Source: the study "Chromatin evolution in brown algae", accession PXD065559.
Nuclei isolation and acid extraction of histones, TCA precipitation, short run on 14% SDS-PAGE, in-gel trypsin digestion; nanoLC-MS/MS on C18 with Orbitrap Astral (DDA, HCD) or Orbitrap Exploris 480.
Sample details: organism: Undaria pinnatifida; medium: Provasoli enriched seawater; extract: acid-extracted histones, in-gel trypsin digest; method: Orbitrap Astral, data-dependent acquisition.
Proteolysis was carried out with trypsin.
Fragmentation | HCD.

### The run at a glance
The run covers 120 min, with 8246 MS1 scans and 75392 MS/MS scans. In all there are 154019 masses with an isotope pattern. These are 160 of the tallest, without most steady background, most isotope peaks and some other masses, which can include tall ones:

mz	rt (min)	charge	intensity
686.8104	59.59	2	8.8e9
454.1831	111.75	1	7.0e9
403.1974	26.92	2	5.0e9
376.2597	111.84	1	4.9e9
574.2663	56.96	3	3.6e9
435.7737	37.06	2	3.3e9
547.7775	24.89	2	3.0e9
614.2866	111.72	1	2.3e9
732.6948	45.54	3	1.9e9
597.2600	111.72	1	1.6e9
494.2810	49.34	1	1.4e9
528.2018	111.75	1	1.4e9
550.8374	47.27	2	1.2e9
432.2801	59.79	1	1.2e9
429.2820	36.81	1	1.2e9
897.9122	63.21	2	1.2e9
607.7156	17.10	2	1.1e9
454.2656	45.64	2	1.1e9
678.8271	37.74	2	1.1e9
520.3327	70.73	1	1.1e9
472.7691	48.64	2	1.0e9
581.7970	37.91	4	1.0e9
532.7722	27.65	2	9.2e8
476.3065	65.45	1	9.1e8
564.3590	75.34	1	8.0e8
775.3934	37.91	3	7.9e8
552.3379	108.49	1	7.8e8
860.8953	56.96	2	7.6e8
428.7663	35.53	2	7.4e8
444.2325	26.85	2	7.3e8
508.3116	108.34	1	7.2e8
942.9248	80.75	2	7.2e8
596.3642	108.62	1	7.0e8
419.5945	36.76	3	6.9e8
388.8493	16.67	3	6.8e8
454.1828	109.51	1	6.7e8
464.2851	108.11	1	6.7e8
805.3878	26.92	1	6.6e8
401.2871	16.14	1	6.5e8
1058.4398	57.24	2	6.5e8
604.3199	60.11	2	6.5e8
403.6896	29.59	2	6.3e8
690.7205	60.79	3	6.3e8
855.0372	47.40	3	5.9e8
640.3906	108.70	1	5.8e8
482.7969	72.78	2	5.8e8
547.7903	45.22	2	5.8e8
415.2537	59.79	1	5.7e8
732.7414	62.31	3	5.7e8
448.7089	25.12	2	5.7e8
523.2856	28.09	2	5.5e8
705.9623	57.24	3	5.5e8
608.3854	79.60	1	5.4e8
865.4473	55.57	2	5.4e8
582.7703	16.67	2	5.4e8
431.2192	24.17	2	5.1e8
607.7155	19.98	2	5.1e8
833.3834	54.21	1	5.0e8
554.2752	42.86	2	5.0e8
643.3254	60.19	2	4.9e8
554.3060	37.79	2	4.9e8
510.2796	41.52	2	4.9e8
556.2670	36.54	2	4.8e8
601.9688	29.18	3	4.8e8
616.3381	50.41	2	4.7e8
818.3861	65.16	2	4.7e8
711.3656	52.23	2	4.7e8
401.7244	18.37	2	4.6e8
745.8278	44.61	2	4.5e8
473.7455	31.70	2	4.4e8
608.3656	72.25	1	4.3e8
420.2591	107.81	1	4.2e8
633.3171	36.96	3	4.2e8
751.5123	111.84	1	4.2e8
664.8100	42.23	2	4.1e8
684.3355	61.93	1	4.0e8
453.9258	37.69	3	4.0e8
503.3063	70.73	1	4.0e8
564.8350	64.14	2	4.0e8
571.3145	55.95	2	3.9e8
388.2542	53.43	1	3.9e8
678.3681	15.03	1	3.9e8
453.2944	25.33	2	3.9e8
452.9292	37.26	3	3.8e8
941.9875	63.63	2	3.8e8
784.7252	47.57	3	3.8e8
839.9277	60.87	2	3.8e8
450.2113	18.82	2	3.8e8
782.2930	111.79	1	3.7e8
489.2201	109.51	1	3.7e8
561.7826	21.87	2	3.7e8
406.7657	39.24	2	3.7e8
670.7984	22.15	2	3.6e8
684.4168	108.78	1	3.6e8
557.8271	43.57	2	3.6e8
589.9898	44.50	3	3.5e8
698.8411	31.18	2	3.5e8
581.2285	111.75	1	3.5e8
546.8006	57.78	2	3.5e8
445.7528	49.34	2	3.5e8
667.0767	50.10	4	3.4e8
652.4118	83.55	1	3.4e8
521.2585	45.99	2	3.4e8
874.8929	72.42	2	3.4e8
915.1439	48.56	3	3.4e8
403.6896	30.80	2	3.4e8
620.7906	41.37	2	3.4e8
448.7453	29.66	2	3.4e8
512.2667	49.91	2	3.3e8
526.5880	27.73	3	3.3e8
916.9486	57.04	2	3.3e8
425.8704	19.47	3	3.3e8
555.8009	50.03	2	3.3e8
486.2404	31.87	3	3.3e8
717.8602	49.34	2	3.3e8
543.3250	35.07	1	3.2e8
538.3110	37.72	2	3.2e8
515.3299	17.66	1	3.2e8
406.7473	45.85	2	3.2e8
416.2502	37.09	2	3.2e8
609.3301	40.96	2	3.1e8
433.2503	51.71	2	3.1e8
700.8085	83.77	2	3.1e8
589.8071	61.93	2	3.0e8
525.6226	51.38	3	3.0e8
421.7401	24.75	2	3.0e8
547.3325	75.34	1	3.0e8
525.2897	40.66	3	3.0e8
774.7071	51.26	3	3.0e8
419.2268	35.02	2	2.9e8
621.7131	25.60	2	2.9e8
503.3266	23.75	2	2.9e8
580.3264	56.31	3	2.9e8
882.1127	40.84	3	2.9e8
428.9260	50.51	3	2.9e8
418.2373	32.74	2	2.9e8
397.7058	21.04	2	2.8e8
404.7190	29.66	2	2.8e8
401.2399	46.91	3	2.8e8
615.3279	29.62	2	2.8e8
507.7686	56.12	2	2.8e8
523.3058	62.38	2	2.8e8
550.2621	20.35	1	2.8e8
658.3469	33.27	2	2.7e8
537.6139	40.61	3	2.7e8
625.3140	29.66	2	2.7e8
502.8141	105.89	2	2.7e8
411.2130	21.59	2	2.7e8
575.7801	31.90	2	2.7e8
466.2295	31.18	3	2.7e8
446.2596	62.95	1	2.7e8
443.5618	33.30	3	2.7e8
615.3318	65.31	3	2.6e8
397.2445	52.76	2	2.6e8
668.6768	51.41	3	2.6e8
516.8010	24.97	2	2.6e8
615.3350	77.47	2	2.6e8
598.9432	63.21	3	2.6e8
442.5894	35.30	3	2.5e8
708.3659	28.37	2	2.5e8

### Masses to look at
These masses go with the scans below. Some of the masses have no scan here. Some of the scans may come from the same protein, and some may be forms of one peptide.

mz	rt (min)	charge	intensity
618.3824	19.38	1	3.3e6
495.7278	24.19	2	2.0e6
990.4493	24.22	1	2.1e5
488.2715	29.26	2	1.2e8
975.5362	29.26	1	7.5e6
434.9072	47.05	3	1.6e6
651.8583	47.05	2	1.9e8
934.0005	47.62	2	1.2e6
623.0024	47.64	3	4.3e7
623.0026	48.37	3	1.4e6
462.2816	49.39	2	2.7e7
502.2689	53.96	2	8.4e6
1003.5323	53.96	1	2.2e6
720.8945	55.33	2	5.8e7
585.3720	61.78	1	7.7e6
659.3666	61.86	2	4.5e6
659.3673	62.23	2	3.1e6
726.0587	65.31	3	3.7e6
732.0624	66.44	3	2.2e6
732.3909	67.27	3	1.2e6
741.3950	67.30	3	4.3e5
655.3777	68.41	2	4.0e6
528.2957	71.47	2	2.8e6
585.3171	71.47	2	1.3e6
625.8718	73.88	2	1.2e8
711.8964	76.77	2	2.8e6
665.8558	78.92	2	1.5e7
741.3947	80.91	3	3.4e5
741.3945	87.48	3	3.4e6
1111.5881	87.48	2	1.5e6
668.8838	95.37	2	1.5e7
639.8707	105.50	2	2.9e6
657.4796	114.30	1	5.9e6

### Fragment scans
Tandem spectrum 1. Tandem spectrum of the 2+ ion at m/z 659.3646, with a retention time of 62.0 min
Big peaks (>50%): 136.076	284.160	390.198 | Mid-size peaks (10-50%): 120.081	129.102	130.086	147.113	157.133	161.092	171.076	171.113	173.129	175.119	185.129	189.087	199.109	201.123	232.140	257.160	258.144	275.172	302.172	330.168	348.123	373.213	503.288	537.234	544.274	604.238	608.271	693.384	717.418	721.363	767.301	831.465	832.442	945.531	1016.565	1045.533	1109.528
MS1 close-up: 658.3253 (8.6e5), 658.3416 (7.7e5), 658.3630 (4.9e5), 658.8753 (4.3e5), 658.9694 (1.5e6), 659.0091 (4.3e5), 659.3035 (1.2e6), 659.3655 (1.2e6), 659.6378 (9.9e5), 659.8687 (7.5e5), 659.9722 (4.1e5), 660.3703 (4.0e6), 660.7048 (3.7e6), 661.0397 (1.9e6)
Assignments:
b3-H2O+ 284.160
y3+ 390.198
y1-H2O+ 129.102
b2+ 189.087
y9+ 1016.565
y1+ 147.113
y2+ 275.172
y2-NH3+ 258.144
y8+ 945.531
a2+ 161.092
internal-IA 185.129
internal-SI-CO 173.129
y7+ 832.442
y4+ 503.288
internal-IA-CO 157.133
b3+ 302.172
internal-SI 201.123
y1-NH3+ 130.086
y6+ 717.418
b2-H2O+ 171.076
b4+ 373.213
internal-LDT 330.168
y2-H2O+ 257.160
Match: TSIALDTIIN[Deamidated]QK
Conf.: 99%

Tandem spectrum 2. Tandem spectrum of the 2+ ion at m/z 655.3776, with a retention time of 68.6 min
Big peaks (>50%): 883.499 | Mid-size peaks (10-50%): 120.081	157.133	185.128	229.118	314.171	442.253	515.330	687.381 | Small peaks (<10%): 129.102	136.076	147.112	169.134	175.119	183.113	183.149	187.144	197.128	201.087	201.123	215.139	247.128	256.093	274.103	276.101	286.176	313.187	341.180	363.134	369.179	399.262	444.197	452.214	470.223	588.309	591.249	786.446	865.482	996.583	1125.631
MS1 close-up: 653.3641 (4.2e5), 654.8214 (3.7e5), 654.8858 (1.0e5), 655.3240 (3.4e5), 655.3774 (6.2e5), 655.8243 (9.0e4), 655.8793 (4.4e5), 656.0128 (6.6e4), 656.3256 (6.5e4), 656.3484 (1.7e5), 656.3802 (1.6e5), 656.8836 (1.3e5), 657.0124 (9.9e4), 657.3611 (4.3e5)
Assignments:
y9+ 883.499
b3+ 314.171
b2+ 185.128
y5+ 515.330
y9++ 442.253
y7+ 687.381
a2+ 157.133
internal-PV 197.128
internal-PV-CO 169.134
y8+ 786.446
y10+ 996.583
y1+ 175.119
internal-AQ[Deamidated] 201.087
a3+ 286.176
internal-PVGD 369.179
y11+ 1125.631
y9-H2O+ 865.482
Match: IAQ[Deamidated]IPVGDGLLGR
Conf.: 99%

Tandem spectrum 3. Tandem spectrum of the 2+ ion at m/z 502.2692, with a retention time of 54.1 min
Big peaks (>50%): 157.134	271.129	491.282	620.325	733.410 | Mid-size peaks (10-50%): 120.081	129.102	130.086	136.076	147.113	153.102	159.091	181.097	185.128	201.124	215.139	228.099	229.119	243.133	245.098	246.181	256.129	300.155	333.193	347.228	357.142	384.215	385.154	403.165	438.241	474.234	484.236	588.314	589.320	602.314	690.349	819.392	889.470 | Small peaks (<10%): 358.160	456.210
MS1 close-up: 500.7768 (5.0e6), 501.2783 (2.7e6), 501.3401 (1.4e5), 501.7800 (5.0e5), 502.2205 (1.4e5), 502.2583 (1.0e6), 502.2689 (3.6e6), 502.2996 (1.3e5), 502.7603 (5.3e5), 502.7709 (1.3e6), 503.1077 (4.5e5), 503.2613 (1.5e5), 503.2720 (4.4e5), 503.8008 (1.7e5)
Assignments:
y6+ 620.325
y7+ 733.410
y5+ 491.282
b2+ 271.129
y1+ 147.113
a2+ 243.133
y1-H2O+ 129.102
y6-H2O+ 602.314
y2+ 246.181
internal-LEG 300.155
y1-NH3+ 130.086
internal-TV 201.124
b3+ 384.215
y3+ 347.228
Match: [Formyl]-EILEGSTVK
Conf.: 90%

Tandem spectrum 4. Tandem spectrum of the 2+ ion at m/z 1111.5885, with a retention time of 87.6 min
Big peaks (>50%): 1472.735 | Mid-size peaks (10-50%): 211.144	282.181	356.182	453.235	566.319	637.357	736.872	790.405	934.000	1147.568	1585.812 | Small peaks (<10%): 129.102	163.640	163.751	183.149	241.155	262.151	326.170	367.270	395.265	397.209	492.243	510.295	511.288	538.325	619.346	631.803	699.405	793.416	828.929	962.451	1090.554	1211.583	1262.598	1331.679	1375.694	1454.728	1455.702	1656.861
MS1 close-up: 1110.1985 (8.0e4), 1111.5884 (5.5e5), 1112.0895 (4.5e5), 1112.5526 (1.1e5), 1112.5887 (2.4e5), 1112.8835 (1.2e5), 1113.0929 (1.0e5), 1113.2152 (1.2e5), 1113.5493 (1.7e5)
Assignments:
y14+ 1472.735
internal-PLA 282.181
b5+ 566.319
b4+ 453.235
y14++ 736.872
b6+ 637.357
y11+ 1147.568
y7+ 790.405
b3+ 356.182
internal-PL 211.144
y15+ 1585.812
y18++ 934.000
internal-PL-CO 183.149
y12+ 1262.598
y9+ 962.451
b2+ 241.155
y15++ 793.416
internal-PLAI 395.265
internal-LDP 326.170
y14-NH3+ 1455.702
y16+ 1656.861
a5+ 538.325
y14-H2O+ 1454.728
y2+ 262.151
internal-DPLA 397.209
internal-PIDGK 511.288
y13+ 1375.694
y4+ 492.243
b6-H2O+ 619.346
y16++ 828.929
y12++ 631.803
y10+ 1090.554
Match: [Formyl]-VLDPLAIPIDGKGDAQVTESR
Conf.: 85%
Competing matches: something else, probability 15%

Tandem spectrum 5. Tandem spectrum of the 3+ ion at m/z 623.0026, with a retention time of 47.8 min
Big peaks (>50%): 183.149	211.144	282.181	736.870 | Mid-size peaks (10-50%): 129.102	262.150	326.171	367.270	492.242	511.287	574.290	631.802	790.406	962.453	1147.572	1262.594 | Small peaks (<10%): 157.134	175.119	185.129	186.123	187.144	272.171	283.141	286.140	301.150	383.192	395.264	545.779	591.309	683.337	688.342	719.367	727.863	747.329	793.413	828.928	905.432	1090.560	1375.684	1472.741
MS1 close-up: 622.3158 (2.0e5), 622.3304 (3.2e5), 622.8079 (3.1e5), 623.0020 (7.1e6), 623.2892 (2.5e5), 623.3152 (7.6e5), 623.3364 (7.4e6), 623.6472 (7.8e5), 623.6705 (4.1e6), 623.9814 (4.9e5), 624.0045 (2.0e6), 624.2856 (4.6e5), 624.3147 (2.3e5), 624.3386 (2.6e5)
Compared with scan 4, this peptide measures about 355.18 Da lighter. Shared peaks include scan 4's y11+, y12+, y12++, y13+, y14+, y14++, y15++ and y16++. Shifted by that mass: scan 4's b5+ to 211.144 (b2+ here), b6+ to 282.181 (b3+ here).
Assignments:
b3+ 282.181
y14++ 736.870
a2+ 183.149
b2+ 211.144
y9+ 962.453
y12+ 1262.594
y12++ 631.802
a4+ 367.270
internal-PID 326.171
y7+ 790.406
y11+ 1147.572
y2+ 262.150
y4+ 492.242
internal-PIDGK 511.287
y11++ 574.290
y6+ 719.367
b4+ 395.264
y14-H2O++ 727.863
y8+ 905.432
y5+ 591.309
y15++ 793.413
y13++ 688.342
y14+ 1472.741
internal-LA-CO 157.134
internal-GK 186.123
y1+ 175.119
y16++ 828.928
internal-DGK 301.150
internal-LA 185.129
internal-IDG 286.140
y10++ 545.779
internal-PIDG 383.192
y13+ 1375.684
Match: PLAIPIDGKGDAQVTESR
Conf.: 99%

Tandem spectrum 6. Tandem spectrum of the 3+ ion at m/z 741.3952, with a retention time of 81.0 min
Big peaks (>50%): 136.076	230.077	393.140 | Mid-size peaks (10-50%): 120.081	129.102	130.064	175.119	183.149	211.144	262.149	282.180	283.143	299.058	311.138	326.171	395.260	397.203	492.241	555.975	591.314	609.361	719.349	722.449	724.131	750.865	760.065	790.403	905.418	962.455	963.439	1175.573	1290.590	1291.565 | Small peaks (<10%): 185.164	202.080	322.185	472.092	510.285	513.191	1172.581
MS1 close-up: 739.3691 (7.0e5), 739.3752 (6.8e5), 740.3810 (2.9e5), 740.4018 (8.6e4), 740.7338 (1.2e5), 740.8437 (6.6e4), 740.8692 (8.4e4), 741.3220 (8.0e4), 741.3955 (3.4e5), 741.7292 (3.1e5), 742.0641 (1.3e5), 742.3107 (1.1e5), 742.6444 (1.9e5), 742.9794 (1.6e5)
Same neutral mass as scan 4, in a different charge state, but 7 min earlier. A modification may sit on another residue here, which would move the fragments between the two sites. Shared peaks include scan 4's y2+, y4+, y7+ and y9+.
Assignments:
y9+ 962.455
y12+ 1290.590
internal-PLA 282.180
y14++ 750.865
y1+ 175.119
y7+ 790.403
y4+ 492.241
b6+ 609.361
internal-LDP 326.171
y5+ 591.314
b7+ 722.449
y11+ 1175.573
y8+ 905.418
y2+ 262.149
a2+ 185.164
Match: VLDPLAIPIDGK[Formyl]GDAQVTESR
Conf.: 90%

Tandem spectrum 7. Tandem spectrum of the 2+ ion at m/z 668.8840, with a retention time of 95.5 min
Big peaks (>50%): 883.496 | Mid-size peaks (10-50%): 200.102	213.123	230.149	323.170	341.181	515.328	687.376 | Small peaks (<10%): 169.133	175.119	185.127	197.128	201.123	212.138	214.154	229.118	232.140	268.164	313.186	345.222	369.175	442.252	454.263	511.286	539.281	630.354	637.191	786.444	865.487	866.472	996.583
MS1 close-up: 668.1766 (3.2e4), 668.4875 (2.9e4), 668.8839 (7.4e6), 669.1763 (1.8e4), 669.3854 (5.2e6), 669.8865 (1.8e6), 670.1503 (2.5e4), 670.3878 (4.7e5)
Against scan 2, this peptide measures about 27.01 Da heavier. The peaks in common include that scan's y1+, y5+, y7+, y8+, y9+, y9++ and y10+. Moved by the same mass: scan 2's b3+ to 341.181.
Assignments:
y9+ 883.496
b2+ 213.123
b3+ 341.181
y5+ 515.328
internal-AQ 200.102
b3-H2O+ 323.170
y7+ 687.376
y9++ 442.252
y10+ 996.583
internal-PV-CO 169.133
y8+ 786.444
y9-H2O+ 865.487
y9-NH3+ 866.472
internal-PV 197.128
a3+ 313.186
y1+ 175.119
b4+ 454.263
y2+ 232.140
internal-PVGDGL 539.281
internal-PVGD 369.175
a2+ 185.127
y3+ 345.222
y6+ 630.354
Match: [Formyl]-IAQIPVGDGLLGR
Conf.: 80%
Competing matches: something else, probability 20%

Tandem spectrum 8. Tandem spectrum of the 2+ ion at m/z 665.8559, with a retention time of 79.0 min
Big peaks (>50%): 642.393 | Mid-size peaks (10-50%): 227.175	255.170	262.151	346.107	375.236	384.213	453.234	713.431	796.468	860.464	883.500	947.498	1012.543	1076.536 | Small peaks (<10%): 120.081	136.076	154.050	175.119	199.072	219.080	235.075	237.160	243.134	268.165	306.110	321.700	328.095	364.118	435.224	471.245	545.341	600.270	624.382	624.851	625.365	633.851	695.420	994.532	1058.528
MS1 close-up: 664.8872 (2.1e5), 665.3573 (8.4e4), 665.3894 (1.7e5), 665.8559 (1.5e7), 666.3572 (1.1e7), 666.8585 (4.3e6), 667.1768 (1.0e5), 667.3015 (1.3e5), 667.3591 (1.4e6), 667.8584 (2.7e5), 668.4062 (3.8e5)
Assignments:
y6+ 642.393
y7+ 713.431
b2+ 255.170
y9-CH4SO+ 883.500
y9+ 947.498
b3+ 384.213
y3+ 375.236
y2+ 262.151
y10-CH4SO+ 1012.543
b4-H2O+ 453.234
internal-ESM[Oxidation]-H2O 346.107
y8-CH4SO+ 796.468
a2+ 227.175
y10+ 1076.536
y8+ 860.464
internal-SM[Oxidation] 235.075
y1+ 175.119
y5+ 545.341
b4+ 471.245
b5-H2O+ 600.270
internal-SM[Oxidation]A 306.110
internal-IE 243.134
y6-NH3+ 625.365
y6++ 321.700
internal-PGI 268.165
b2-H2O+ 237.160
y10-H2O+ 1058.528
internal-ESM[Oxidation] 364.118
y7-H2O+ 695.420
y6-H2O+ 624.382
internal-M[Oxidation]A 219.080
Match: [Formyl]-LIESM[Oxidation]APGIISR
Conf.: 85%
Competing matches: something else, probability 15%

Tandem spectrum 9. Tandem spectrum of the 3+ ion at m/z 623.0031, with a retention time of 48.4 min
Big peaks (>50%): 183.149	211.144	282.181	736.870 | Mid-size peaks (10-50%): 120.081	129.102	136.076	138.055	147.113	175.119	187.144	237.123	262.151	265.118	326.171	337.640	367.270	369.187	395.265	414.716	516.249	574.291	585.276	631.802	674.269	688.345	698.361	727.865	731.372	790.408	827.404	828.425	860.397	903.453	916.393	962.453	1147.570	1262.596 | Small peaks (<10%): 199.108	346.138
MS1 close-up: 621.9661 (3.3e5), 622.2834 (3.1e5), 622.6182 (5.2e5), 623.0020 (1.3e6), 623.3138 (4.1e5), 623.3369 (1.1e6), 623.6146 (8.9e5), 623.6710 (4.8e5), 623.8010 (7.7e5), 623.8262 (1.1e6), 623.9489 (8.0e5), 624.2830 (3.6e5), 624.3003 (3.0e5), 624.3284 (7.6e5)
Same precursor as scan 5. Shared peaks include scan 5's y7+, y9+, y11+, y11++, y12+, y12++, y13++ and y14++.
Assignments:
b3+ 282.181
y14++ 736.870
a2+ 183.149
b2+ 211.144
y12++ 631.802
y9+ 962.453
y12+ 1262.596
a4+ 367.270
y7+ 790.408
y11+ 1147.570
y14-H2O++ 727.865
y1+ 175.119
y2+ 262.151
y13++ 688.345
y11++ 574.291
internal-PID 326.171
b4+ 395.265
Match: PLAIPIDGKGDAQVTESR
Conf.: 99%

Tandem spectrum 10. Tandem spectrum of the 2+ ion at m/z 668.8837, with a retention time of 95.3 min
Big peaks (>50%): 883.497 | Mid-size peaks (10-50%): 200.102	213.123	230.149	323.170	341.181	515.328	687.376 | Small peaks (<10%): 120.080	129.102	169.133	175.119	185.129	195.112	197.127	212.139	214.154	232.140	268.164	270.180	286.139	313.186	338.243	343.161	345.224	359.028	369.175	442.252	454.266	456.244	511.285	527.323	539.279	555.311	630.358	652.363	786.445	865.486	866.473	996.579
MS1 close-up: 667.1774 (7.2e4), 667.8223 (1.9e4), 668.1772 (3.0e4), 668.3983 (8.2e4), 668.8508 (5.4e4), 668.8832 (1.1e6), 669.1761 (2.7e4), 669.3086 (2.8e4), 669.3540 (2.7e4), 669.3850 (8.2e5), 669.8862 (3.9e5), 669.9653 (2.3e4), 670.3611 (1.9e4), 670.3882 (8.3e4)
Against scan 2, the neutral mass is about 27.01 Da heavier. The peaks in common include scan 2's y1+, y5+, y7+, y8+, y9+, y9++ and y10+. Moved by the same mass: that scan's b3+ to 341.181.
Assignments:
y9+ 883.497
b2+ 213.123
b3+ 341.181
y5+ 515.328
internal-AQ 200.102
b3-H2O+ 323.170
y7+ 687.376
y9++ 442.252
y10+ 996.579
internal-PV-CO 169.133
y8+ 786.445
y9-H2O+ 865.486
y9-NH3+ 866.473
internal-PV 197.127
b4+ 454.266
a3+ 313.186
y1+ 175.119
y2+ 232.140
internal-DGL 286.139
a2+ 185.129
internal-PVGD 369.175
internal-GDGL 343.161
y6+ 630.358
y3+ 345.224
internal-PVGDGL 539.279
b2-H2O+ 195.112
Match: [Formyl]-IAQIPVGDGLLGR
Conf.: 80%
Competing matches: something else, probability 20%

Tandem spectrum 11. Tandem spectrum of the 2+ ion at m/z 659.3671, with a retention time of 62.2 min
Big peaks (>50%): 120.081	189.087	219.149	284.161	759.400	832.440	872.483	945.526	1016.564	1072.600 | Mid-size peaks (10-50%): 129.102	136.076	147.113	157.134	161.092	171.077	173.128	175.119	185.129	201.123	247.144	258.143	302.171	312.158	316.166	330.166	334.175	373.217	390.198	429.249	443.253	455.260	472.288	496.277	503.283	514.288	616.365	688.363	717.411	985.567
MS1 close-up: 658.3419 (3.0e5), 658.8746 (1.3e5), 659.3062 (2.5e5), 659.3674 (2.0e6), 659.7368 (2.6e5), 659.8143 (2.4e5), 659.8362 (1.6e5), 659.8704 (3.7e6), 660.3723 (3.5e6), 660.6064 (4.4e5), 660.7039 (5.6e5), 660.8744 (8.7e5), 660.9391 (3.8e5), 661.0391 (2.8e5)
The same precursor as scan 1 and at about the same time. A modification may sit on another residue here, which would move the fragments between the two sites. The peaks in common include scan 1's b3+, y1+, y3+, y4+, y6+, y7+, y8+ and y9+.
Assignments:
y9+ 1016.564
b3-H2O+ 284.161
y7+ 832.440
y8+ 945.526
b2+ 189.087
y3+ 390.198
y4+ 503.283
b3+ 302.171
a2+ 161.092
y6+ 717.411
y1+ 147.113
y1-H2O+ 129.102
y5+ 616.365
internal-LDT 330.166
y2-H2O+ 258.143
internal-LDT-H2O 312.158
b2-H2O+ 171.077
internal-LDTI 443.253
Match: TSIALDTIINQ[Deamidated]K
Conf.: 80%
Competing matches: TSIALDTIIN[Deamidated]QK, probability 20%
The fragments leave the site open.

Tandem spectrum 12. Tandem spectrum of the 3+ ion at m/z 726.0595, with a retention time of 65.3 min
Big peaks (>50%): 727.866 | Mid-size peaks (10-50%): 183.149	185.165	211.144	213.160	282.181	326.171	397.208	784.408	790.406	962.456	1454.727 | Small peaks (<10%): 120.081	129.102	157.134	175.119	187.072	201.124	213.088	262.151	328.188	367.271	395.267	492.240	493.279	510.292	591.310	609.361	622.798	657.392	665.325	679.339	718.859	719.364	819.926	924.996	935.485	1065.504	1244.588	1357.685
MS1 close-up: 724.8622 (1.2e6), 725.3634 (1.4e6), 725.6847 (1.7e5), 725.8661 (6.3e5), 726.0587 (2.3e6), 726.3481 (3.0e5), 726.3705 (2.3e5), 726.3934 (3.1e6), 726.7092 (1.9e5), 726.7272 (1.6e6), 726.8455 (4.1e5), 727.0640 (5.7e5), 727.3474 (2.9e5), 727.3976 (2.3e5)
Against scan 4, the neutral mass is about 46.01 Da lighter. The peaks in common include that scan's y2+, y4+, y7+ and y9+.
Assignments:
y14++ 727.866
y14+ 1454.727
internal-PLA 282.181
a2+ 185.165
internal-DPLA 397.208
internal-PL-CO 183.149
internal-PL 211.144
y15++ 784.408
b2+ 213.160
internal-LDP 326.171
y9+ 962.456
y7+ 790.406
b3+ 328.188
y2+ 262.151
internal-PID[Dehydrated]GK 493.279
y6+ 719.364
y12+ 1244.588
internal-PLAI 395.267
y18++ 924.996
y16++ 819.926
y13++ 679.339
b6+ 609.361
y12++ 622.798
y4+ 492.240
internal-DA 187.072
internal-DP 213.088
y14-H2O++ 718.859
y5+ 591.310
y1+ 175.119
internal-VT 201.124
Match: VLDPLAIPID[Dehydrated]GKGDAQVTESR
Conf.: 85%
Competing matches: something else, probability 15%

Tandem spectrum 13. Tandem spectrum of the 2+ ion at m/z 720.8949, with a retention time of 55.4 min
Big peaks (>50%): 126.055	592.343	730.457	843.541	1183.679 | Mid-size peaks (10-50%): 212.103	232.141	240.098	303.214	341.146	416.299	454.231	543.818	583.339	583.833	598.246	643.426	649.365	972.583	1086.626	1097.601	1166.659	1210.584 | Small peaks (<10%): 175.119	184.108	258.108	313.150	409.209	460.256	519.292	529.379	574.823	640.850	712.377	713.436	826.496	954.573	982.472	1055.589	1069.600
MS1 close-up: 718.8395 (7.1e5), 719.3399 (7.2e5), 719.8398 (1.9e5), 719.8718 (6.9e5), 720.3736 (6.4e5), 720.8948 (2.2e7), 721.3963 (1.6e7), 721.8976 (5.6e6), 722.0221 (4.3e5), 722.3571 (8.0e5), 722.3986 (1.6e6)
Assignments:
y10++ 592.343
y6+ 730.457
y10+ 1183.679
y7+ 843.541
internal-PNE 341.146
internal-NP 212.103
y9+ 1086.626
y8+ 972.583
b2-H2O+ 240.098
y10-NH3++ 583.833
y2+ 303.214
y11++ 649.365
y10-NH3+ 1166.659
b5+ 598.246
y3+ 416.299
y10-H2O++ 583.339
y5+ 643.426
y9++ 543.818
internal-PNEI 454.231
internal-NP-CO 184.108
y9-NH3+ 1069.600
y11-NH3++ 640.850
y8-H2O+ 954.573
y6-NH3+ 713.436
y4+ 529.379
b2+ 258.108
precursor-NH3++ 712.377
Match: [Acetyl]-TNPNEISNIIRK
Conf.: 99%

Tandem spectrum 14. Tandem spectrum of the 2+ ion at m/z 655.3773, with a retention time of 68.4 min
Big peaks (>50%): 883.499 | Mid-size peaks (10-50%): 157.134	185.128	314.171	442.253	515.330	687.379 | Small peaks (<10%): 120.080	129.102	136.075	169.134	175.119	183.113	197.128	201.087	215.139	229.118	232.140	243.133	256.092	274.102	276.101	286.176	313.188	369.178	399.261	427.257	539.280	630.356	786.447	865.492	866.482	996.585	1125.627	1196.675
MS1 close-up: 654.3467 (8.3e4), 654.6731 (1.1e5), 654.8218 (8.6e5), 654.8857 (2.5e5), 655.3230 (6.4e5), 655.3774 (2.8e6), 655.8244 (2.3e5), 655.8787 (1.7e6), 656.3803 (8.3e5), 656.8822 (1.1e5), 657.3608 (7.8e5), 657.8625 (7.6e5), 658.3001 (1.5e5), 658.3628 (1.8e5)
Same precursor as scan 2 and at about the same time. The peaks in common include scan 2's y1+, y5+, y7+, y8+, y9+, y9++, y10+ and y11+.
Assignments:
y9+ 883.499
b3+ 314.171
b2+ 185.128
y5+ 515.330
y7+ 687.379
y9++ 442.253
a2+ 157.134
internal-PV 197.128
y8+ 786.447
internal-PV-CO 169.134
y11+ 1125.627
internal-AQ[Deamidated] 201.087
y10+ 996.585
internal-Q[Deamidated]I-CO 215.139
a3+ 286.176
a4+ 399.261
y1+ 175.119
y9-H2O+ 865.492
internal-Q[Deamidated]I 243.133
internal-PVGD 369.178
b4+ 427.257
y2+ 232.140
y6+ 630.356
internal-PVGDGL 539.280
Match: IAQ[Deamidated]IPVGDGLLGR
Conf.: 99%

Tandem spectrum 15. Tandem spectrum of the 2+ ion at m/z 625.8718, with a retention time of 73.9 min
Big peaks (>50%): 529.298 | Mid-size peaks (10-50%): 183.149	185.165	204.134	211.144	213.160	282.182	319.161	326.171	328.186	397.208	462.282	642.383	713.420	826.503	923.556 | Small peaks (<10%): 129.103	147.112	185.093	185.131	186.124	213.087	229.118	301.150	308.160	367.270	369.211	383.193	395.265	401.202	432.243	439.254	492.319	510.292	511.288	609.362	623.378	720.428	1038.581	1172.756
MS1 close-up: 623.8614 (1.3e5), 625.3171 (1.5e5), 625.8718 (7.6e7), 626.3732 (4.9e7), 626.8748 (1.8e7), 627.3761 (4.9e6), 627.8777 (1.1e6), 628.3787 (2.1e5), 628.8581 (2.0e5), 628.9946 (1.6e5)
Compared with scan 12, this peptide measures about 925.43 Da lighter. Shared peaks include that scan's b2+, b3+ and b6+. Moved by the same mass, divided by the ion's charge: that scan's y12+ to 319.161 (y3+ here), y14+ to 529.298 (y5+ here), y18++ to 462.282 (y9++ here).
Assignments:
y5+ 529.298
a2+ 185.165
y7+ 713.420
y9+ 923.556
b2+ 213.160
internal-PLA 282.182
internal-LDP 326.171
internal-PL-CO 183.149
y6+ 642.383
internal-DPLA 397.208
y3+ 319.161
y9++ 462.282
internal-PL 211.144
b3+ 328.186
y8+ 826.503
y2+ 204.134
y10+ 1038.581
internal-PLAI 395.265
y5-H2O+ 511.288
internal-DP 213.087
internal-DP-CO 185.093
y1-H2O+ 129.103
b6+ 609.362
internal-LD 229.118
internal-PIDG 383.193
y4+ 432.243
internal-LDPL 439.254
y3-H2O+ 301.150
y1+ 147.112
internal-PLAIP 492.319
y2-H2O+ 186.124
Match: VLDPLAIPIDGK
Conf.: 80%
Competing matches: IVDPLALPIDGK, probability 20%
Another sequence also explains some of the peaks.

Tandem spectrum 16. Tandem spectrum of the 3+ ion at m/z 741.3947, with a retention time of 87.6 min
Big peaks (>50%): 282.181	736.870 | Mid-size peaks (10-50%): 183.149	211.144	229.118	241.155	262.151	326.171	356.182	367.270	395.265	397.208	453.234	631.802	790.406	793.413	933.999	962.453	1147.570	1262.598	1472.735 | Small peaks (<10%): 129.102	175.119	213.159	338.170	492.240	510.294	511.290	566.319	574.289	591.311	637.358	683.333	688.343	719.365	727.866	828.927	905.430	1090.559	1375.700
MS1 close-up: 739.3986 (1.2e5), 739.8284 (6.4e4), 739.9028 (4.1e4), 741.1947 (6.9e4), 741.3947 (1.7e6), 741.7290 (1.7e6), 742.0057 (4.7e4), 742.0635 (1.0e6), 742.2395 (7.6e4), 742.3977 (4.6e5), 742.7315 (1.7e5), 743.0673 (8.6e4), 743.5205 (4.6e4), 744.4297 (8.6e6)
The same neutral mass as scan 4, in a different charge state and at about the same time. Recurring here: that scan's y11+, y12+, y12++, y14+, y14++, y15++, y16++ and y18++.
Assignments:
y14++ 736.870
internal-PLA 282.181
y14+ 1472.735
internal-PL-CO 183.149
b2+ 241.155
y9+ 962.453
internal-PL 211.144
y15++ 793.413
internal-LDP 326.171
y11+ 1147.570
y12+ 1262.598
y12++ 631.802
b3+ 356.182
b4+ 453.234
y7+ 790.406
internal-DPLA 397.208
internal-PLAI 395.265
y2+ 262.151
y18++ 933.999
internal-LD 229.118
internal-PIDGK 511.290
y14-H2O++ 727.866
b5+ 566.319
y11++ 574.289
y16++ 828.927
y13++ 688.343
y4+ 492.240
b6+ 637.358
y5+ 591.311
y8+ 905.430
y1+ 175.119
y10+ 1090.559
a2+ 213.159
b3-H2O+ 338.170
y6+ 719.365
Match: [Formyl]-VLDPLAIPIDGKGDAQVTESR
Conf.: 85%
Competing matches: something else, probability 15%

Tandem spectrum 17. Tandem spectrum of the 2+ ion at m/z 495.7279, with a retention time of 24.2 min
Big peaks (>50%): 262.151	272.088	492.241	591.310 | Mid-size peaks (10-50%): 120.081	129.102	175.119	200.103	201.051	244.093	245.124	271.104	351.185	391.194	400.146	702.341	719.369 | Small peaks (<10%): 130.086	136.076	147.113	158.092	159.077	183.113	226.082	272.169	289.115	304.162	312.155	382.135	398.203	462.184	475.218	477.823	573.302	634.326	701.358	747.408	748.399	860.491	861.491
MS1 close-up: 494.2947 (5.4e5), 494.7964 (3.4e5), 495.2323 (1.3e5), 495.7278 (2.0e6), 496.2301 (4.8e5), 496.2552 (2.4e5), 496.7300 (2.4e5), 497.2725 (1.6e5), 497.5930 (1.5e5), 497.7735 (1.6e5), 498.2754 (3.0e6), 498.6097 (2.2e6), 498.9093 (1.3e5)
Against scan 16, this peptide measures about 1231.72 Da lighter. The peaks in common include scan 16's y1+, y2+, y4+, y5+ and y6+.
Assignments:
y5+ 591.310
y4+ 492.241
b3+ 272.088
y2+ 262.151
y6+ 719.369
y6-NH3+ 702.341
a3+ 244.093
y1+ 175.119
b2+ 201.051
y3+ 391.194
internal-AQ 200.103
b4+ 400.146
y6-H2O++ 351.185
y2-NH3+ 245.124
b4-H2O+ 382.135
y6-H2O+ 701.358
y1-NH3+ 158.092
y5-H2O+ 573.302
y4-NH3+ 475.218
Match: [Formyl]-GDAQVTESR
Conf.: 90%

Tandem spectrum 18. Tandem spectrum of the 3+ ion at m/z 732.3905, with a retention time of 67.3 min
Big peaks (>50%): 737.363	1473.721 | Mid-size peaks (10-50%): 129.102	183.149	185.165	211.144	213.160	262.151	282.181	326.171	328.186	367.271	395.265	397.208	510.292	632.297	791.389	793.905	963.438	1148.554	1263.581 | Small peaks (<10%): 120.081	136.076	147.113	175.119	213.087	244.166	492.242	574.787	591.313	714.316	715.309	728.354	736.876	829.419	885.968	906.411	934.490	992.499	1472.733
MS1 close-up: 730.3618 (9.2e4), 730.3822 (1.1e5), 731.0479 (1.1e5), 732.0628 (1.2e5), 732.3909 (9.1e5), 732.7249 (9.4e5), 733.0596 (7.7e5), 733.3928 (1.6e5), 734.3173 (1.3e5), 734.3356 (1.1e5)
Relative to scan 12, this peptide measures about 18.99 Da heavier. The peaks in common include scan 12's b2+, b3+, y1+, y2+, y4+ and y5+. Moved by the same mass, divided by the ion's charge: scan 12's y12+ to 1263.581, y12++ to 632.297, y14+ to 1473.721, y14++ to 737.363, y15++ to 793.905.
Assignments:
y14++ 737.363
y14+ 1473.721
internal-PLA 282.181
a2+ 185.165
internal-DPLA 397.208
internal-PL-CO 183.149
internal-LDP 326.171
y9+ 963.438
internal-PL 211.144
b2+ 213.160
y11+ 1148.554
y15++ 793.905
y12+ 1263.581
y12++ 632.297
y7+ 791.389
internal-PLAI 395.265
b3+ 328.186
y2+ 262.151
y18++ 934.490
y16++ 829.419
y14-H2O++ 728.354
y5+ 591.313
y8+ 906.411
internal-DP 213.087
y11++ 574.787
y17++ 885.968
y4+ 492.242
y1+ 175.119
Match: VLDPLAIPIDGKGDAQ[Deamidated]VTESR
Conf.: 98%

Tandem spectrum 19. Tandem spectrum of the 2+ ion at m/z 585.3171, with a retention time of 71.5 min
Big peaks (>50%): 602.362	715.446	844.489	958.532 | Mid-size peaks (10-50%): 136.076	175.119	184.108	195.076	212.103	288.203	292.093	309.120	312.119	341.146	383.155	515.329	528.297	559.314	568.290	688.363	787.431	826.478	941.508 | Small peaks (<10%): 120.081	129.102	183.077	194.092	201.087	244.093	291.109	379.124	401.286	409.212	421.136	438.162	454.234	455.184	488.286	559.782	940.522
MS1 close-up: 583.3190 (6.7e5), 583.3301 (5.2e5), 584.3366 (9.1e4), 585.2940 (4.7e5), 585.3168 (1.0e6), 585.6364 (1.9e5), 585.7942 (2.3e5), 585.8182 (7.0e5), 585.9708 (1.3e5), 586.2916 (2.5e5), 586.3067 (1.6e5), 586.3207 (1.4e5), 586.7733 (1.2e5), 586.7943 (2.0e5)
Assignments:
y5+ 602.362
y7+ 844.489
y6+ 715.446
y8+ 958.532
y1+ 175.119
b2+ 212.103
b2-NH3+ 195.076
y7-H2O+ 826.478
y4+ 515.329
y2+ 288.203
b3-NH3+ 309.120
y9++ 528.297
y8-NH3+ 941.508
a2+ 184.108
internal-PNE 341.146
y3+ 401.286
internal-NE 244.093
b4-NH3+ 438.162
y8-H2O+ 940.522
b4+ 455.184
b2-H2O+ 194.092
Match: NPNEISNIIR
Conf.: 99%

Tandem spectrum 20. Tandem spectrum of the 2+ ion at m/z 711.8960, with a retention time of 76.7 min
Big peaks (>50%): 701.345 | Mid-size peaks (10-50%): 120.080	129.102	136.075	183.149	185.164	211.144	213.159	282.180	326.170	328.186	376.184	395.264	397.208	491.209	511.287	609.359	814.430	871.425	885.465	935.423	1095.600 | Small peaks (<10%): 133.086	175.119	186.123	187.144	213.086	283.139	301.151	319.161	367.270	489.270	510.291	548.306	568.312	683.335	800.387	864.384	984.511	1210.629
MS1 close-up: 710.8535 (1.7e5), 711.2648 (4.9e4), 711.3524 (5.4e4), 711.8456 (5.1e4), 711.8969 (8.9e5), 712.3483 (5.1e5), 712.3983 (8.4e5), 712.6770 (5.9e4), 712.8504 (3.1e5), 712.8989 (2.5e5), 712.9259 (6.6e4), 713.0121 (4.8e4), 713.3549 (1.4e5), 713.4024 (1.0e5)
Compared with scan 12, this peptide measures about 753.38 Da lighter. Shared peaks include scan 12's b2+, b3+ and b6+. Moved by the same mass, divided by the ion's charge: scan 12's y12+ to 491.209 (y5+ here), y14+ to 701.345 (y7+ here), y18++ to 548.306 (y11++ here).
Assignments:
y7+ 701.345
internal-PLA 282.180
a2+ 185.164
internal-PIDGK 511.287
y4+ 376.184
internal-DPLA 397.208
y8+ 814.430
internal-PL 211.144
internal-PL-CO 183.149
internal-LDP 326.170
b2+ 213.159
y11+ 1095.600
internal-PLAI 395.264
b3+ 328.186
y9+ 885.465
y5+ 491.209
b6+ 609.359
y7-H2O+ 683.335
internal-GK 186.123
y3-H2O+ 301.151
internal-PIDGKG 568.312
y12+ 1210.629
y11++ 548.306
y3+ 319.161
internal-DP 213.086
Match: VLDPLAIPIDGKGD
Conf.: 99%

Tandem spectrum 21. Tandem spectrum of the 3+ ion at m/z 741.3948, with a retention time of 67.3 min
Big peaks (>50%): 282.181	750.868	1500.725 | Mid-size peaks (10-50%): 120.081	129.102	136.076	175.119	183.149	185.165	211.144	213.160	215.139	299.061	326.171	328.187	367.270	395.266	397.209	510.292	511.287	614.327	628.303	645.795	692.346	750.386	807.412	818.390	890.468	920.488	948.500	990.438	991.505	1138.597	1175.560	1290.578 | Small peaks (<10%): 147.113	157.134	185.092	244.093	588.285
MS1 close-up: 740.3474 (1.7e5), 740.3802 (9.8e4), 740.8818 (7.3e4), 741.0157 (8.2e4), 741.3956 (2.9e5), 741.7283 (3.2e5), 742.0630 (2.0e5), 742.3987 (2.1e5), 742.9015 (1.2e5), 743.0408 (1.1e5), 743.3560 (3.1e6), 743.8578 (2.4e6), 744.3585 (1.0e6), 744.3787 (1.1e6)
Assignments:
y14++ 750.868
y14+ 1500.725
internal-PLA 282.181
a2+ 185.165
internal-PL-CO 183.149
internal-PL 211.144
internal-DPLA 397.209
y9+ 990.438
internal-LDP 326.171
b2+ 213.160
y15++ 807.412
y1+ 175.119
y7+ 818.390
y11+ 1175.560
y12+ 1290.578
y12++ 645.795
y17-H2O++ 890.468
internal-PIDGK 511.287
internal-PLAI 395.266
b3+ 328.187
internal-GDA 244.093
y11++ 588.285
Match: VLDPLAIPIDGKGDAQVTES[Formyl]R
Conf.: 20%
Competing matches: VLDPLAIPIDGKGDAQVT[Formyl]ESR, probability 15%; something else, probability 65%
The fragments leave the site open.

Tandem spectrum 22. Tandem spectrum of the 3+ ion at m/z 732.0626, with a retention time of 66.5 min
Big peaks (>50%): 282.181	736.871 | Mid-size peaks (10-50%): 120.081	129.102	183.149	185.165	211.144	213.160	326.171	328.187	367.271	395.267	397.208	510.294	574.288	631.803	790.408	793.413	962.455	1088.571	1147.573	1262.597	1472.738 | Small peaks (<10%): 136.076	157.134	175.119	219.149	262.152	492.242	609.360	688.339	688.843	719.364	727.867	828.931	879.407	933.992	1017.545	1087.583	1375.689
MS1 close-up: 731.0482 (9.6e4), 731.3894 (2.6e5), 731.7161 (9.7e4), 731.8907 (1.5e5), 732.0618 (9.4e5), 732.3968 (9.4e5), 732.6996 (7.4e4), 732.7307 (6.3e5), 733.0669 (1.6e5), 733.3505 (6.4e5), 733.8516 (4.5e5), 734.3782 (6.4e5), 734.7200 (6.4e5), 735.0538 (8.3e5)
Compared with scan 18, this peptide measures about 0.98 Da lighter. Recurring here: that scan's b2+, b3+, y1+, y2+ and y4+. Moved by the same mass, divided by the ion's charge: scan 18's y7+ to 790.408, y9+ to 962.455, y11+ to 1147.573, y11++ to 574.288, y12+ to 1262.597.
Assignments:
y14++ 736.871
internal-PLA 282.181
y14+ 1472.738
a2+ 185.165
internal-DPLA 397.208
internal-PL-CO 183.149
y12++ 631.803
internal-PL 211.144
internal-LDP 326.171
y12+ 1262.597
y11+ 1147.573
b2+ 213.160
y9+ 962.455
y15++ 793.413
y7+ 790.408
b3+ 328.187
internal-PLAI 395.267
y11++ 574.288
y2+ 262.152
y14-H2O++ 727.867
y1+ 175.119
y4+ 492.242
y6+ 719.364
y18++ 933.992
b6+ 609.360
y13++ iso1 688.843
y13++ 688.339
y16++ 828.931
y13+ 1375.689
Match: VLDPLAIPIDGKGDAQVTESR
Conf.: 99%

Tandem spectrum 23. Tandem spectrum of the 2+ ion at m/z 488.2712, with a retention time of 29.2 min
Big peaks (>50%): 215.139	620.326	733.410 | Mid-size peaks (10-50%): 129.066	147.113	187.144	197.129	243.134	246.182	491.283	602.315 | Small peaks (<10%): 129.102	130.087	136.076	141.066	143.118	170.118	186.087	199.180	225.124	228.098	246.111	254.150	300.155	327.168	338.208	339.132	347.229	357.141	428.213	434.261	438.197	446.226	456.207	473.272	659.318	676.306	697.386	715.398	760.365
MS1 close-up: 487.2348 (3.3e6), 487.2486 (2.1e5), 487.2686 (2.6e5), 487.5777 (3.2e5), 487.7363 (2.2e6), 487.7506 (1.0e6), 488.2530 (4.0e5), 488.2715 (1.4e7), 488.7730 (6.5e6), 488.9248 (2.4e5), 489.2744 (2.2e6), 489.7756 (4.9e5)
Against scan 3, this peptide measures about 28.00 Da lighter. Recurring here: scan 3's y1+, y2+, y3+, y5+, y6+ and y7+. Shifted by that mass: scan 3's b2+ to 243.134.
Assignments:
a2+ 215.139
y7+ 733.410
y6+ 620.326
y5+ 491.283
b2+ 243.134
y6-H2O+ 602.315
y1+ 147.113
y2+ 246.182
y1-H2O+ 129.102
b2-H2O+ 225.124
b3-H2O+ 338.208
y3+ 347.229
y1-NH3+ 130.087
y4+ 434.261
y7-H2O+ 715.398
y5-H2O+ 473.272
internal-LEG 300.155
Match: EILEGSTVK
Conf.: 99%

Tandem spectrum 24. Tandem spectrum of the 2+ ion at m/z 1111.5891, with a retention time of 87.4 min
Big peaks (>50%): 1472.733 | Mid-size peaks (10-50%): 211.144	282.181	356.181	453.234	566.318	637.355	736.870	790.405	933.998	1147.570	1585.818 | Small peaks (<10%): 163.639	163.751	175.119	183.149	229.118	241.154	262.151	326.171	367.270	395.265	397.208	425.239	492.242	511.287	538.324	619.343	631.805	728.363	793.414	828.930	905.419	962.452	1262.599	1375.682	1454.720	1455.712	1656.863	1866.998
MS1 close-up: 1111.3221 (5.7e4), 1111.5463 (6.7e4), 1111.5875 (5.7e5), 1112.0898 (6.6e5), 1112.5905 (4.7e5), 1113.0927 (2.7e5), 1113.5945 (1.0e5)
Same neutral mass as scan 6, at another charge, but 6 min later. A modification may sit on another residue here, which would move the fragments between the two sites. Recurring here: scan 6's y1+, y2+, y4+, y7+ and y9+.
Assignments:
y14+ 1472.733
internal-PLA 282.181
b5+ 566.318
b4+ 453.234
b6+ 637.355
y14++ 736.870
y11+ 1147.570
y7+ 790.405
internal-PL 211.144
b3+ 356.181
y15+ 1585.818
y18++ 933.998
internal-PL-CO 183.149
y9+ 962.452
y12+ 1262.599
internal-PLAI 395.265
y15++ 793.414
b2+ 241.154
y16+ 1656.863
internal-LDP 326.171
internal-DPLA 397.208
y14-NH3+ 1455.712
y2+ 262.151
y14-H2O+ 1454.720
a5+ 538.324
internal-PIDGK 511.287
y13+ 1375.682
y4+ 492.242
y12++ 631.805
y18+ 1866.998
b6-H2O+ 619.343
y1+ 175.119
internal-LD 229.118
y16++ 828.930
a4+ 425.239
y14-NH3++ 728.363
Match: [Formyl]-VLDPLAIPIDGKGDAQVTESR
Conf.: 90%

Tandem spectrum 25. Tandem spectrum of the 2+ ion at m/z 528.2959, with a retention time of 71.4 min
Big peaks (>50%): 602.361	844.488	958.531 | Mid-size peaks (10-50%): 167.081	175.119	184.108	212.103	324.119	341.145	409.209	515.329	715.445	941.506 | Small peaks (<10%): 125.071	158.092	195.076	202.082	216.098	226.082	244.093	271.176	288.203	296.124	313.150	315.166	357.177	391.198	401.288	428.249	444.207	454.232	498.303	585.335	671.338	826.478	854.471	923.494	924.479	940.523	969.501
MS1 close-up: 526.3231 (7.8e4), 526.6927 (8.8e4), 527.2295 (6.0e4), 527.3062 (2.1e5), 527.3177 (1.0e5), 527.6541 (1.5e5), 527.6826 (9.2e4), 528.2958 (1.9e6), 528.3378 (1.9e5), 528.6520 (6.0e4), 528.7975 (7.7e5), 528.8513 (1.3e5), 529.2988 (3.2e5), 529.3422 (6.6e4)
Compared with scan 19, this peptide measures about 114.04 Da lighter. The two peak together, so the shorter may have broken off the longer in the ion source. Recurring here: that scan's y1+, y2+, y3+, y4+, y5+, y6+, y7+ and y8+. Moved by the same mass: scan 19's b4+ to 341.145 (b3+ here).
Assignments:
y8+ 958.531
y5+ 602.361
y7+ 844.488
b2+ 212.103
y6+ 715.445
b3+ 341.145
y1+ 175.119
a2+ 184.108
y8-NH3+ 941.506
y4+ 515.329
b3-NH3+ 324.119
internal-NE 244.093
internal-ISN 315.166
y2+ 288.203
y7-H2O+ 826.478
y2-NH3+ 271.176
internal-SN 202.082
b2-NH3+ 195.076
y3+ 401.288
a3+ 313.150
internal-NE-CO 216.098
y8-H2O+ 940.523
y5-NH3+ 585.335
internal-NEI 357.177
internal-NE-H2O 226.082
internal-ISNI 428.249
b4+ 454.232
y4-NH3+ 498.303
y1-NH3+ 158.092
internal-NEIS 444.207
Match: PNEISNIIR
Conf.: 99%

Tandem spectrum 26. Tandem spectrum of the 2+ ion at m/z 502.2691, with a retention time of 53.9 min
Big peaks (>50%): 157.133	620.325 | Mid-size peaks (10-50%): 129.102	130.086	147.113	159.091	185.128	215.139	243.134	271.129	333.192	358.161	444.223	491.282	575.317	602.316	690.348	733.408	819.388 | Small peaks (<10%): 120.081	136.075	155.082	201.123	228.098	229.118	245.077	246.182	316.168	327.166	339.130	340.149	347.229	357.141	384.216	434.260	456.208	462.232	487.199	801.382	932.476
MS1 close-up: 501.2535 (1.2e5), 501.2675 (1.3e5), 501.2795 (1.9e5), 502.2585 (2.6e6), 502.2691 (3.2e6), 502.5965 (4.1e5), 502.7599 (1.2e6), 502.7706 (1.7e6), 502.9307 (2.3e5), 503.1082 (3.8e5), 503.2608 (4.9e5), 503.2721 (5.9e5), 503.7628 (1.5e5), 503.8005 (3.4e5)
Same precursor as scan 3 and at about the same time. The peaks in common include that scan's b2+, b3+, y1+, y2+, y3+, y5+, y6+ and y7+.
Assignments:
y6+ 620.325
y7+ 733.408
y5+ 491.282
b2+ 271.129
y1+ 147.113
a2+ 243.134
y1-H2O+ 129.102
y1-NH3+ 130.086
y6-H2O+ 602.316
y2+ 246.182
y3+ 347.229
b3+ 384.216
y4+ 434.260
internal-TV 201.123
Match: [Formyl]-EILEGSTVK
Conf.: 90%

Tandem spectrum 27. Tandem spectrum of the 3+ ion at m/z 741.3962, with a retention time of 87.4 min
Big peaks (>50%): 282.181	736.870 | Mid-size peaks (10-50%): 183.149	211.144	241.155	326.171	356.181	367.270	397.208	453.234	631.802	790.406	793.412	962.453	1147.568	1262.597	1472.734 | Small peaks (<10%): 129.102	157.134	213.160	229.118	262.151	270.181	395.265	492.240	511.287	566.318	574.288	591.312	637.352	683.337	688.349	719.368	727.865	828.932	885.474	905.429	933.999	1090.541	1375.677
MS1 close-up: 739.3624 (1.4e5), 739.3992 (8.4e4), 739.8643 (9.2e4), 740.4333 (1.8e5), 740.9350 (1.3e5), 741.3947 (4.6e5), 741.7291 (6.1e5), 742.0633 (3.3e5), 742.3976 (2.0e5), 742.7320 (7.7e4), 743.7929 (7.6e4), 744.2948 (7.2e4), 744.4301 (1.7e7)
Same precursor as scan 6, but 6 min later. A modification may sit on another residue here, which would move the fragments between the two sites. The peaks in common include that scan's y2+, y4+, y5+, y7+, y8+ and y9+.
Assignments:
y14++ 736.870
internal-PLA 282.181
y14+ 1472.734
internal-PL-CO 183.149
y9+ 962.453
b2+ 241.155
internal-PL 211.144
internal-LDP 326.171
y15++ 793.412
y11+ 1147.568
y12+ 1262.597
b4+ 453.234
y7+ 790.406
y12++ 631.802
b3+ 356.181
internal-DPLA 397.208
internal-PLAI 395.265
b5+ 566.318
internal-PIDGK 511.287
y2+ 262.151
internal-LD 229.118
y14-H2O++ 727.865
y11++ 574.288
y18++ 933.999
y16++ 828.932
y4+ 492.240
a2+ 213.160
b6+ 637.352
y13++ 688.349
y8+ 905.429
y5+ 591.312
y6+ 719.368
y17++ 885.474
y13+ 1375.677
y10+ 1090.541
Match: [Formyl]-VLDPLAIPIDGKGDAQVTESR
Conf.: 90%

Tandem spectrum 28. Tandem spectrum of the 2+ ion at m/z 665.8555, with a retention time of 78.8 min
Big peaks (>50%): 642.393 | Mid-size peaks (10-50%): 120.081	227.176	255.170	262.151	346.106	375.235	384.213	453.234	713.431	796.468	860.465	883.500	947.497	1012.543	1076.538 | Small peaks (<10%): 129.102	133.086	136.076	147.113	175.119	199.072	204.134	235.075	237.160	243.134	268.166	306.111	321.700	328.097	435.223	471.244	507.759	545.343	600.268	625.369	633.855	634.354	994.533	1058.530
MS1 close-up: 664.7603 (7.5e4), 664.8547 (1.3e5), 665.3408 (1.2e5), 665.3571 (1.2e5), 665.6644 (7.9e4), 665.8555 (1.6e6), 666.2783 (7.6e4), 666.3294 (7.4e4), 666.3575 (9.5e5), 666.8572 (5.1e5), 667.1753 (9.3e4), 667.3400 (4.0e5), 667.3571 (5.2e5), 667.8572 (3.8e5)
Same precursor as scan 8 and at about the same time. The peaks in common include that scan's y3+, y5+, y6+, y6++, y7+, y8+, y9+ and y10+.
Assignments:
y6+ 642.393
y7+ 713.431
b2+ 255.170
y9-CH4SO+ 883.500
y9+ 947.497
b3+ 384.213
b4-H2O+ 453.234
y3+ 375.235
y2+ 262.151
y10-CH4SO+ 1012.543
y8-CH4SO+ 796.468
y10+ 1076.538
a2+ 227.176
y8+ 860.465
y1+ 175.119
internal-SM[Oxidation] 235.075
b4+ 471.244
b5-H2O+ 600.268
internal-IE 243.134
y5+ 545.343
internal-SM[Oxidation]A 306.111
precursor-CH4SO++ iso1 634.354
y6++ 321.700
internal-PGI 268.166
precursor-CH4SO++ 633.855
y6-NH3+ 625.369
b2-H2O+ 237.160
y10-H2O+ 1058.530
Match: [Formyl]-LIESM[Oxidation]APGIISR
Conf.: 85%
Competing matches: something else, probability 15%

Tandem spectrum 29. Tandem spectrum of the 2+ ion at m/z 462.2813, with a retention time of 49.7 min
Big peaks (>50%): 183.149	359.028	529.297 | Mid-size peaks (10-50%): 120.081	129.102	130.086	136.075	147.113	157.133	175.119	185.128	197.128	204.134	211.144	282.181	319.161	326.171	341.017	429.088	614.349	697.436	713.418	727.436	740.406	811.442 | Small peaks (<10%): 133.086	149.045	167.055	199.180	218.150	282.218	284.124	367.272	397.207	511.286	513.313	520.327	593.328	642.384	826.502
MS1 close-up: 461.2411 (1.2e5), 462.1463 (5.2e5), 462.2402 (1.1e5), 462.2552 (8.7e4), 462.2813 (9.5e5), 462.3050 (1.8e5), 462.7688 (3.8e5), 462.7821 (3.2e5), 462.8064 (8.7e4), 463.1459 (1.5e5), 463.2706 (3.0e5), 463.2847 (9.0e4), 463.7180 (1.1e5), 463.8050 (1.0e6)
Relative to scan 5, this peptide measures about 943.44 Da lighter. The peaks in common include that scan's b2+ and b3+. Moved by the same mass: scan 5's y11+ to 204.134 (y2+ here), y12+ to 319.161 (y3+ here), y14+ to 529.297 (y5+ here).
Assignments:
y5+ 529.297
a2+ 183.149
b3+ 282.181
b2+ 211.144
y1-H2O+ 129.102
y3+ 319.161
internal-LA-CO 157.133
y2+ 204.134
y1+ 147.113
internal-PID 326.171
y7+ 713.418
y1-NH3+ 130.086
internal-LA 185.128
y8+ 826.502
y5-H2O+ 511.286
y6+ 642.384
Match: PLAIPIDGK
Conf.: 80%
Competing matches: PLALPIDGK, probability 20%
These differ only by I and L, which have the same mass.

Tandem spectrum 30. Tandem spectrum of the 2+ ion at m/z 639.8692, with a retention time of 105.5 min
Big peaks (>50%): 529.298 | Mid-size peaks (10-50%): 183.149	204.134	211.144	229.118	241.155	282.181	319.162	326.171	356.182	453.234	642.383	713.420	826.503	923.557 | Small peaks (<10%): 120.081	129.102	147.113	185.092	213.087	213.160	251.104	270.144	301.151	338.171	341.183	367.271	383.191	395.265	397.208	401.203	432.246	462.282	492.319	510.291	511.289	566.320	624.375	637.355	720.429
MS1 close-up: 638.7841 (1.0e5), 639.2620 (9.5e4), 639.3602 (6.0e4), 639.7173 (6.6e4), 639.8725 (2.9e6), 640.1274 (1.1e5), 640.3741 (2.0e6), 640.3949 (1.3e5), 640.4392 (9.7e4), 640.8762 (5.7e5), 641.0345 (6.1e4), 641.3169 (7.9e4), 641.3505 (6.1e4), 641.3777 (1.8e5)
Against scan 16, this peptide measures about 943.44 Da lighter. Recurring here: scan 16's b2+, b3+, b4+, b5+ and b6+. Moved by the same mass, divided by the ion's charge: scan 16's y11+ to 204.134 (y2+ here), y12+ to 319.162 (y3+ here), y14+ to 529.298 (y5+ here), y18++ to 462.282 (y9++ here).
Assignments:
y5+ 529.298
b2+ 241.155
internal-PLA 282.181
internal-PL-CO 183.149
y7+ 713.420
internal-PL 211.144
y9+ 923.557
y3+ 319.162
y6+ 642.383
internal-LDP 326.171
y2+ 204.134
internal-LD 229.118
b4+ 453.234
y8+ 826.503
b3+ 356.182
y9++ 462.282
internal-PLAI 395.265
y5-H2O+ 511.289
internal-DPLA 397.208
y1-H2O+ 129.102
a2+ 213.160
b5+ 566.320
b3-H2O+ 338.171
internal-DP-CO 185.092
y1+ 147.113
internal-DP 213.087
y4+ 432.246
internal-PIDG 383.191
b6+ 637.355
y6-H2O+ 624.375
internal-PLAIP 492.319
y3-H2O+ 301.151
Match: [Formyl]-VLDPLAIPIDGK
Conf.: 85%
Competing matches: something else, probability 15%

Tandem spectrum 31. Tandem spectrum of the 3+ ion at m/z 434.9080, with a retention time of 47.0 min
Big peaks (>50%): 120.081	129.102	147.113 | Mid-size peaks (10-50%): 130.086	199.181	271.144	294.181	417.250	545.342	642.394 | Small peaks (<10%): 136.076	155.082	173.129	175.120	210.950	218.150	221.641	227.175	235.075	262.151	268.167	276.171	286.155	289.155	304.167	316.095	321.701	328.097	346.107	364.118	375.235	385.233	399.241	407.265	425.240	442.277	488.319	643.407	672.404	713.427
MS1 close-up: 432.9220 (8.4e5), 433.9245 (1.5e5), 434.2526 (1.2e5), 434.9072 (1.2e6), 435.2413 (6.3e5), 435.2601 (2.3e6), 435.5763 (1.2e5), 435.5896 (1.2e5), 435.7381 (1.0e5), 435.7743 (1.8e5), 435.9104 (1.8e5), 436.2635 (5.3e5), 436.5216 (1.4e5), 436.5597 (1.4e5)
Against scan 28, this peptide measures about 27.99 Da lighter. The peaks in common include scan 28's y1+, y2+, y3+, y5+, y6+, y6++ and y7+. Shifted by that mass: scan 28's b2+ to 227.175.
Assignments:
y6+ 642.394
y5+ 545.342
a2+ 199.181
y1+ 175.120
y3+ 375.235
y6++ 321.701
b2+ 227.175
y7+ 713.427
y2+ 262.151
y4+ 488.319
b4-H2O+ 425.240
Match: LIESM[Oxidation]APGIISR
Conf.: 99%

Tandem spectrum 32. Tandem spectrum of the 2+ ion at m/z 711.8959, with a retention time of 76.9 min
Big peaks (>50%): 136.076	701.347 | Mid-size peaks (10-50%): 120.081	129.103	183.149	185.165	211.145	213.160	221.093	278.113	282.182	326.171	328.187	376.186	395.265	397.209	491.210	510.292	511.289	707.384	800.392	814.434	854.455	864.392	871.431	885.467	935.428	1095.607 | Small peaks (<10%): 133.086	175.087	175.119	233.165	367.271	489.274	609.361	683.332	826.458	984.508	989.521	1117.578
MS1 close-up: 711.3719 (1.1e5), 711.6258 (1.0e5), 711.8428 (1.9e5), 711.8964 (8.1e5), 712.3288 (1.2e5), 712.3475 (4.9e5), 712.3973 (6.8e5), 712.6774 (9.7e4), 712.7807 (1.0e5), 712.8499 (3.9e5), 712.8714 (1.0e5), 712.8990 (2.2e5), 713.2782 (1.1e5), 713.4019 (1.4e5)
Same precursor as scan 20 and at about the same time. The peaks in common include scan 20's b3+, b6+, y4+, y5+, y7+, y8+, y9+ and y11+.
Assignments:
y7+ 701.347
internal-PLA 282.182
y4+ 376.186
internal-PIDGK 511.289
a2+ 185.165
internal-DPLA 397.209
internal-LDP 326.171
y8+ 814.434
y5+ 491.210
b2+ 213.160
y11+ 1095.607
b3+ 328.187
y9+ 885.467
internal-PLAI 395.265
b6+ 609.361
y7-H2O+ 683.332
Match: VLDPLAIPIDGKGD
Conf.: 99%

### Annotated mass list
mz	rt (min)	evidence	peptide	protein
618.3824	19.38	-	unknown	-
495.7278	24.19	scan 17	[Formyl]-GDAQVTESR	atpA
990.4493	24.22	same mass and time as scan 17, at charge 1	[Formyl]-GDAQVTESR	atpA
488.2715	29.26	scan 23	EILEGSTVK	atpA
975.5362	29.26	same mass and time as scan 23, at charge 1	EILEGSTVK	atpA
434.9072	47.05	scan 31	LIESM[Oxidation]APGIISR	atpA
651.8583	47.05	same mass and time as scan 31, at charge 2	LIESM[Oxidation]APGIISR	atpA
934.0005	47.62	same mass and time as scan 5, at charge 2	PLAIPIDGKGDAQVTESR	atpA
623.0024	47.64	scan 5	PLAIPIDGKGDAQVTESR	atpA
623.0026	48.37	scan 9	PLAIPIDGKGDAQVTESR	atpA
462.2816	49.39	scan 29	PLAIPIDGK (I or L uncertain)	atpA
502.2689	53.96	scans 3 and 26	[Formyl]-EILEGSTVK	atpA
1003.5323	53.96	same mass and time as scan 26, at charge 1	[Formyl]-EILEGSTVK	atpA
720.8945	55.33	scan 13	[Acetyl]-TNPNEISNIIRK	atpA
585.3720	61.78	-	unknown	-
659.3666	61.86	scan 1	TSIALDTIIN[Deamidated]QK	atpA
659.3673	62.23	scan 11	TSIALDTIINQ[Deamidated]K (site uncertain)	atpA
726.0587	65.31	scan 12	VLDPLAIPID[Dehydrated]GKGDAQVTESR	atpA
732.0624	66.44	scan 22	VLDPLAIPIDGKGDAQVTESR	atpA
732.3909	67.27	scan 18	VLDPLAIPIDGKGDAQ[Deamidated]VTESR	atpA
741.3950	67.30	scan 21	VLDPLAIPIDGKGDAQVTES[Formyl]R (only a guess)	atpA, if the peptide is right
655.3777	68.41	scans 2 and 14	IAQ[Deamidated]IPVGDGLLGR	atpA
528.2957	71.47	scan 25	PNEISNIIR	atpA
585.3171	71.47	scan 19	NPNEISNIIR	atpA
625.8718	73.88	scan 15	VLDPLAIPIDGK (uncertain)	atpA, if the peptide is right
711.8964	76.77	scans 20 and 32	VLDPLAIPIDGKGD	atpA
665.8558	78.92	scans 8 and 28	[Formyl]-LIESM[Oxidation]APGIISR	atpA
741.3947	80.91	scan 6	VLDPLAIPIDGK[Formyl]GDAQVTESR	atpA
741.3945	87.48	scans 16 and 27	[Formyl]-VLDPLAIPIDGKGDAQVTESR	atpA
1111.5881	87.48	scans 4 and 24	[Formyl]-VLDPLAIPIDGKGDAQVTESR	atpA
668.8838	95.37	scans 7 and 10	[Formyl]-IAQIPVGDGLLGR (uncertain)	atpA, if the peptide is right
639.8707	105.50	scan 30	[Formyl]-VLDPLAIPIDGK	atpA
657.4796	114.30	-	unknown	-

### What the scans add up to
- Scans 1, 2, 3, 4, 5, 6, 8, 9, 11, 12, 13, 14, 16, 17, 18, 19, 20, 22, 23, 24, 25, 26, 27, 28, 29, 30, 31 and 32: 13 peptides of ATP synthase subunit alpha (atpA, A0A6B7IHV9, Scytosiphon promiscuus). These scans cover residues 2-13, 80-88, 93-138 and 175-186 of its 501 residues. Scans 7, 10, 15 and 21 may belong here too.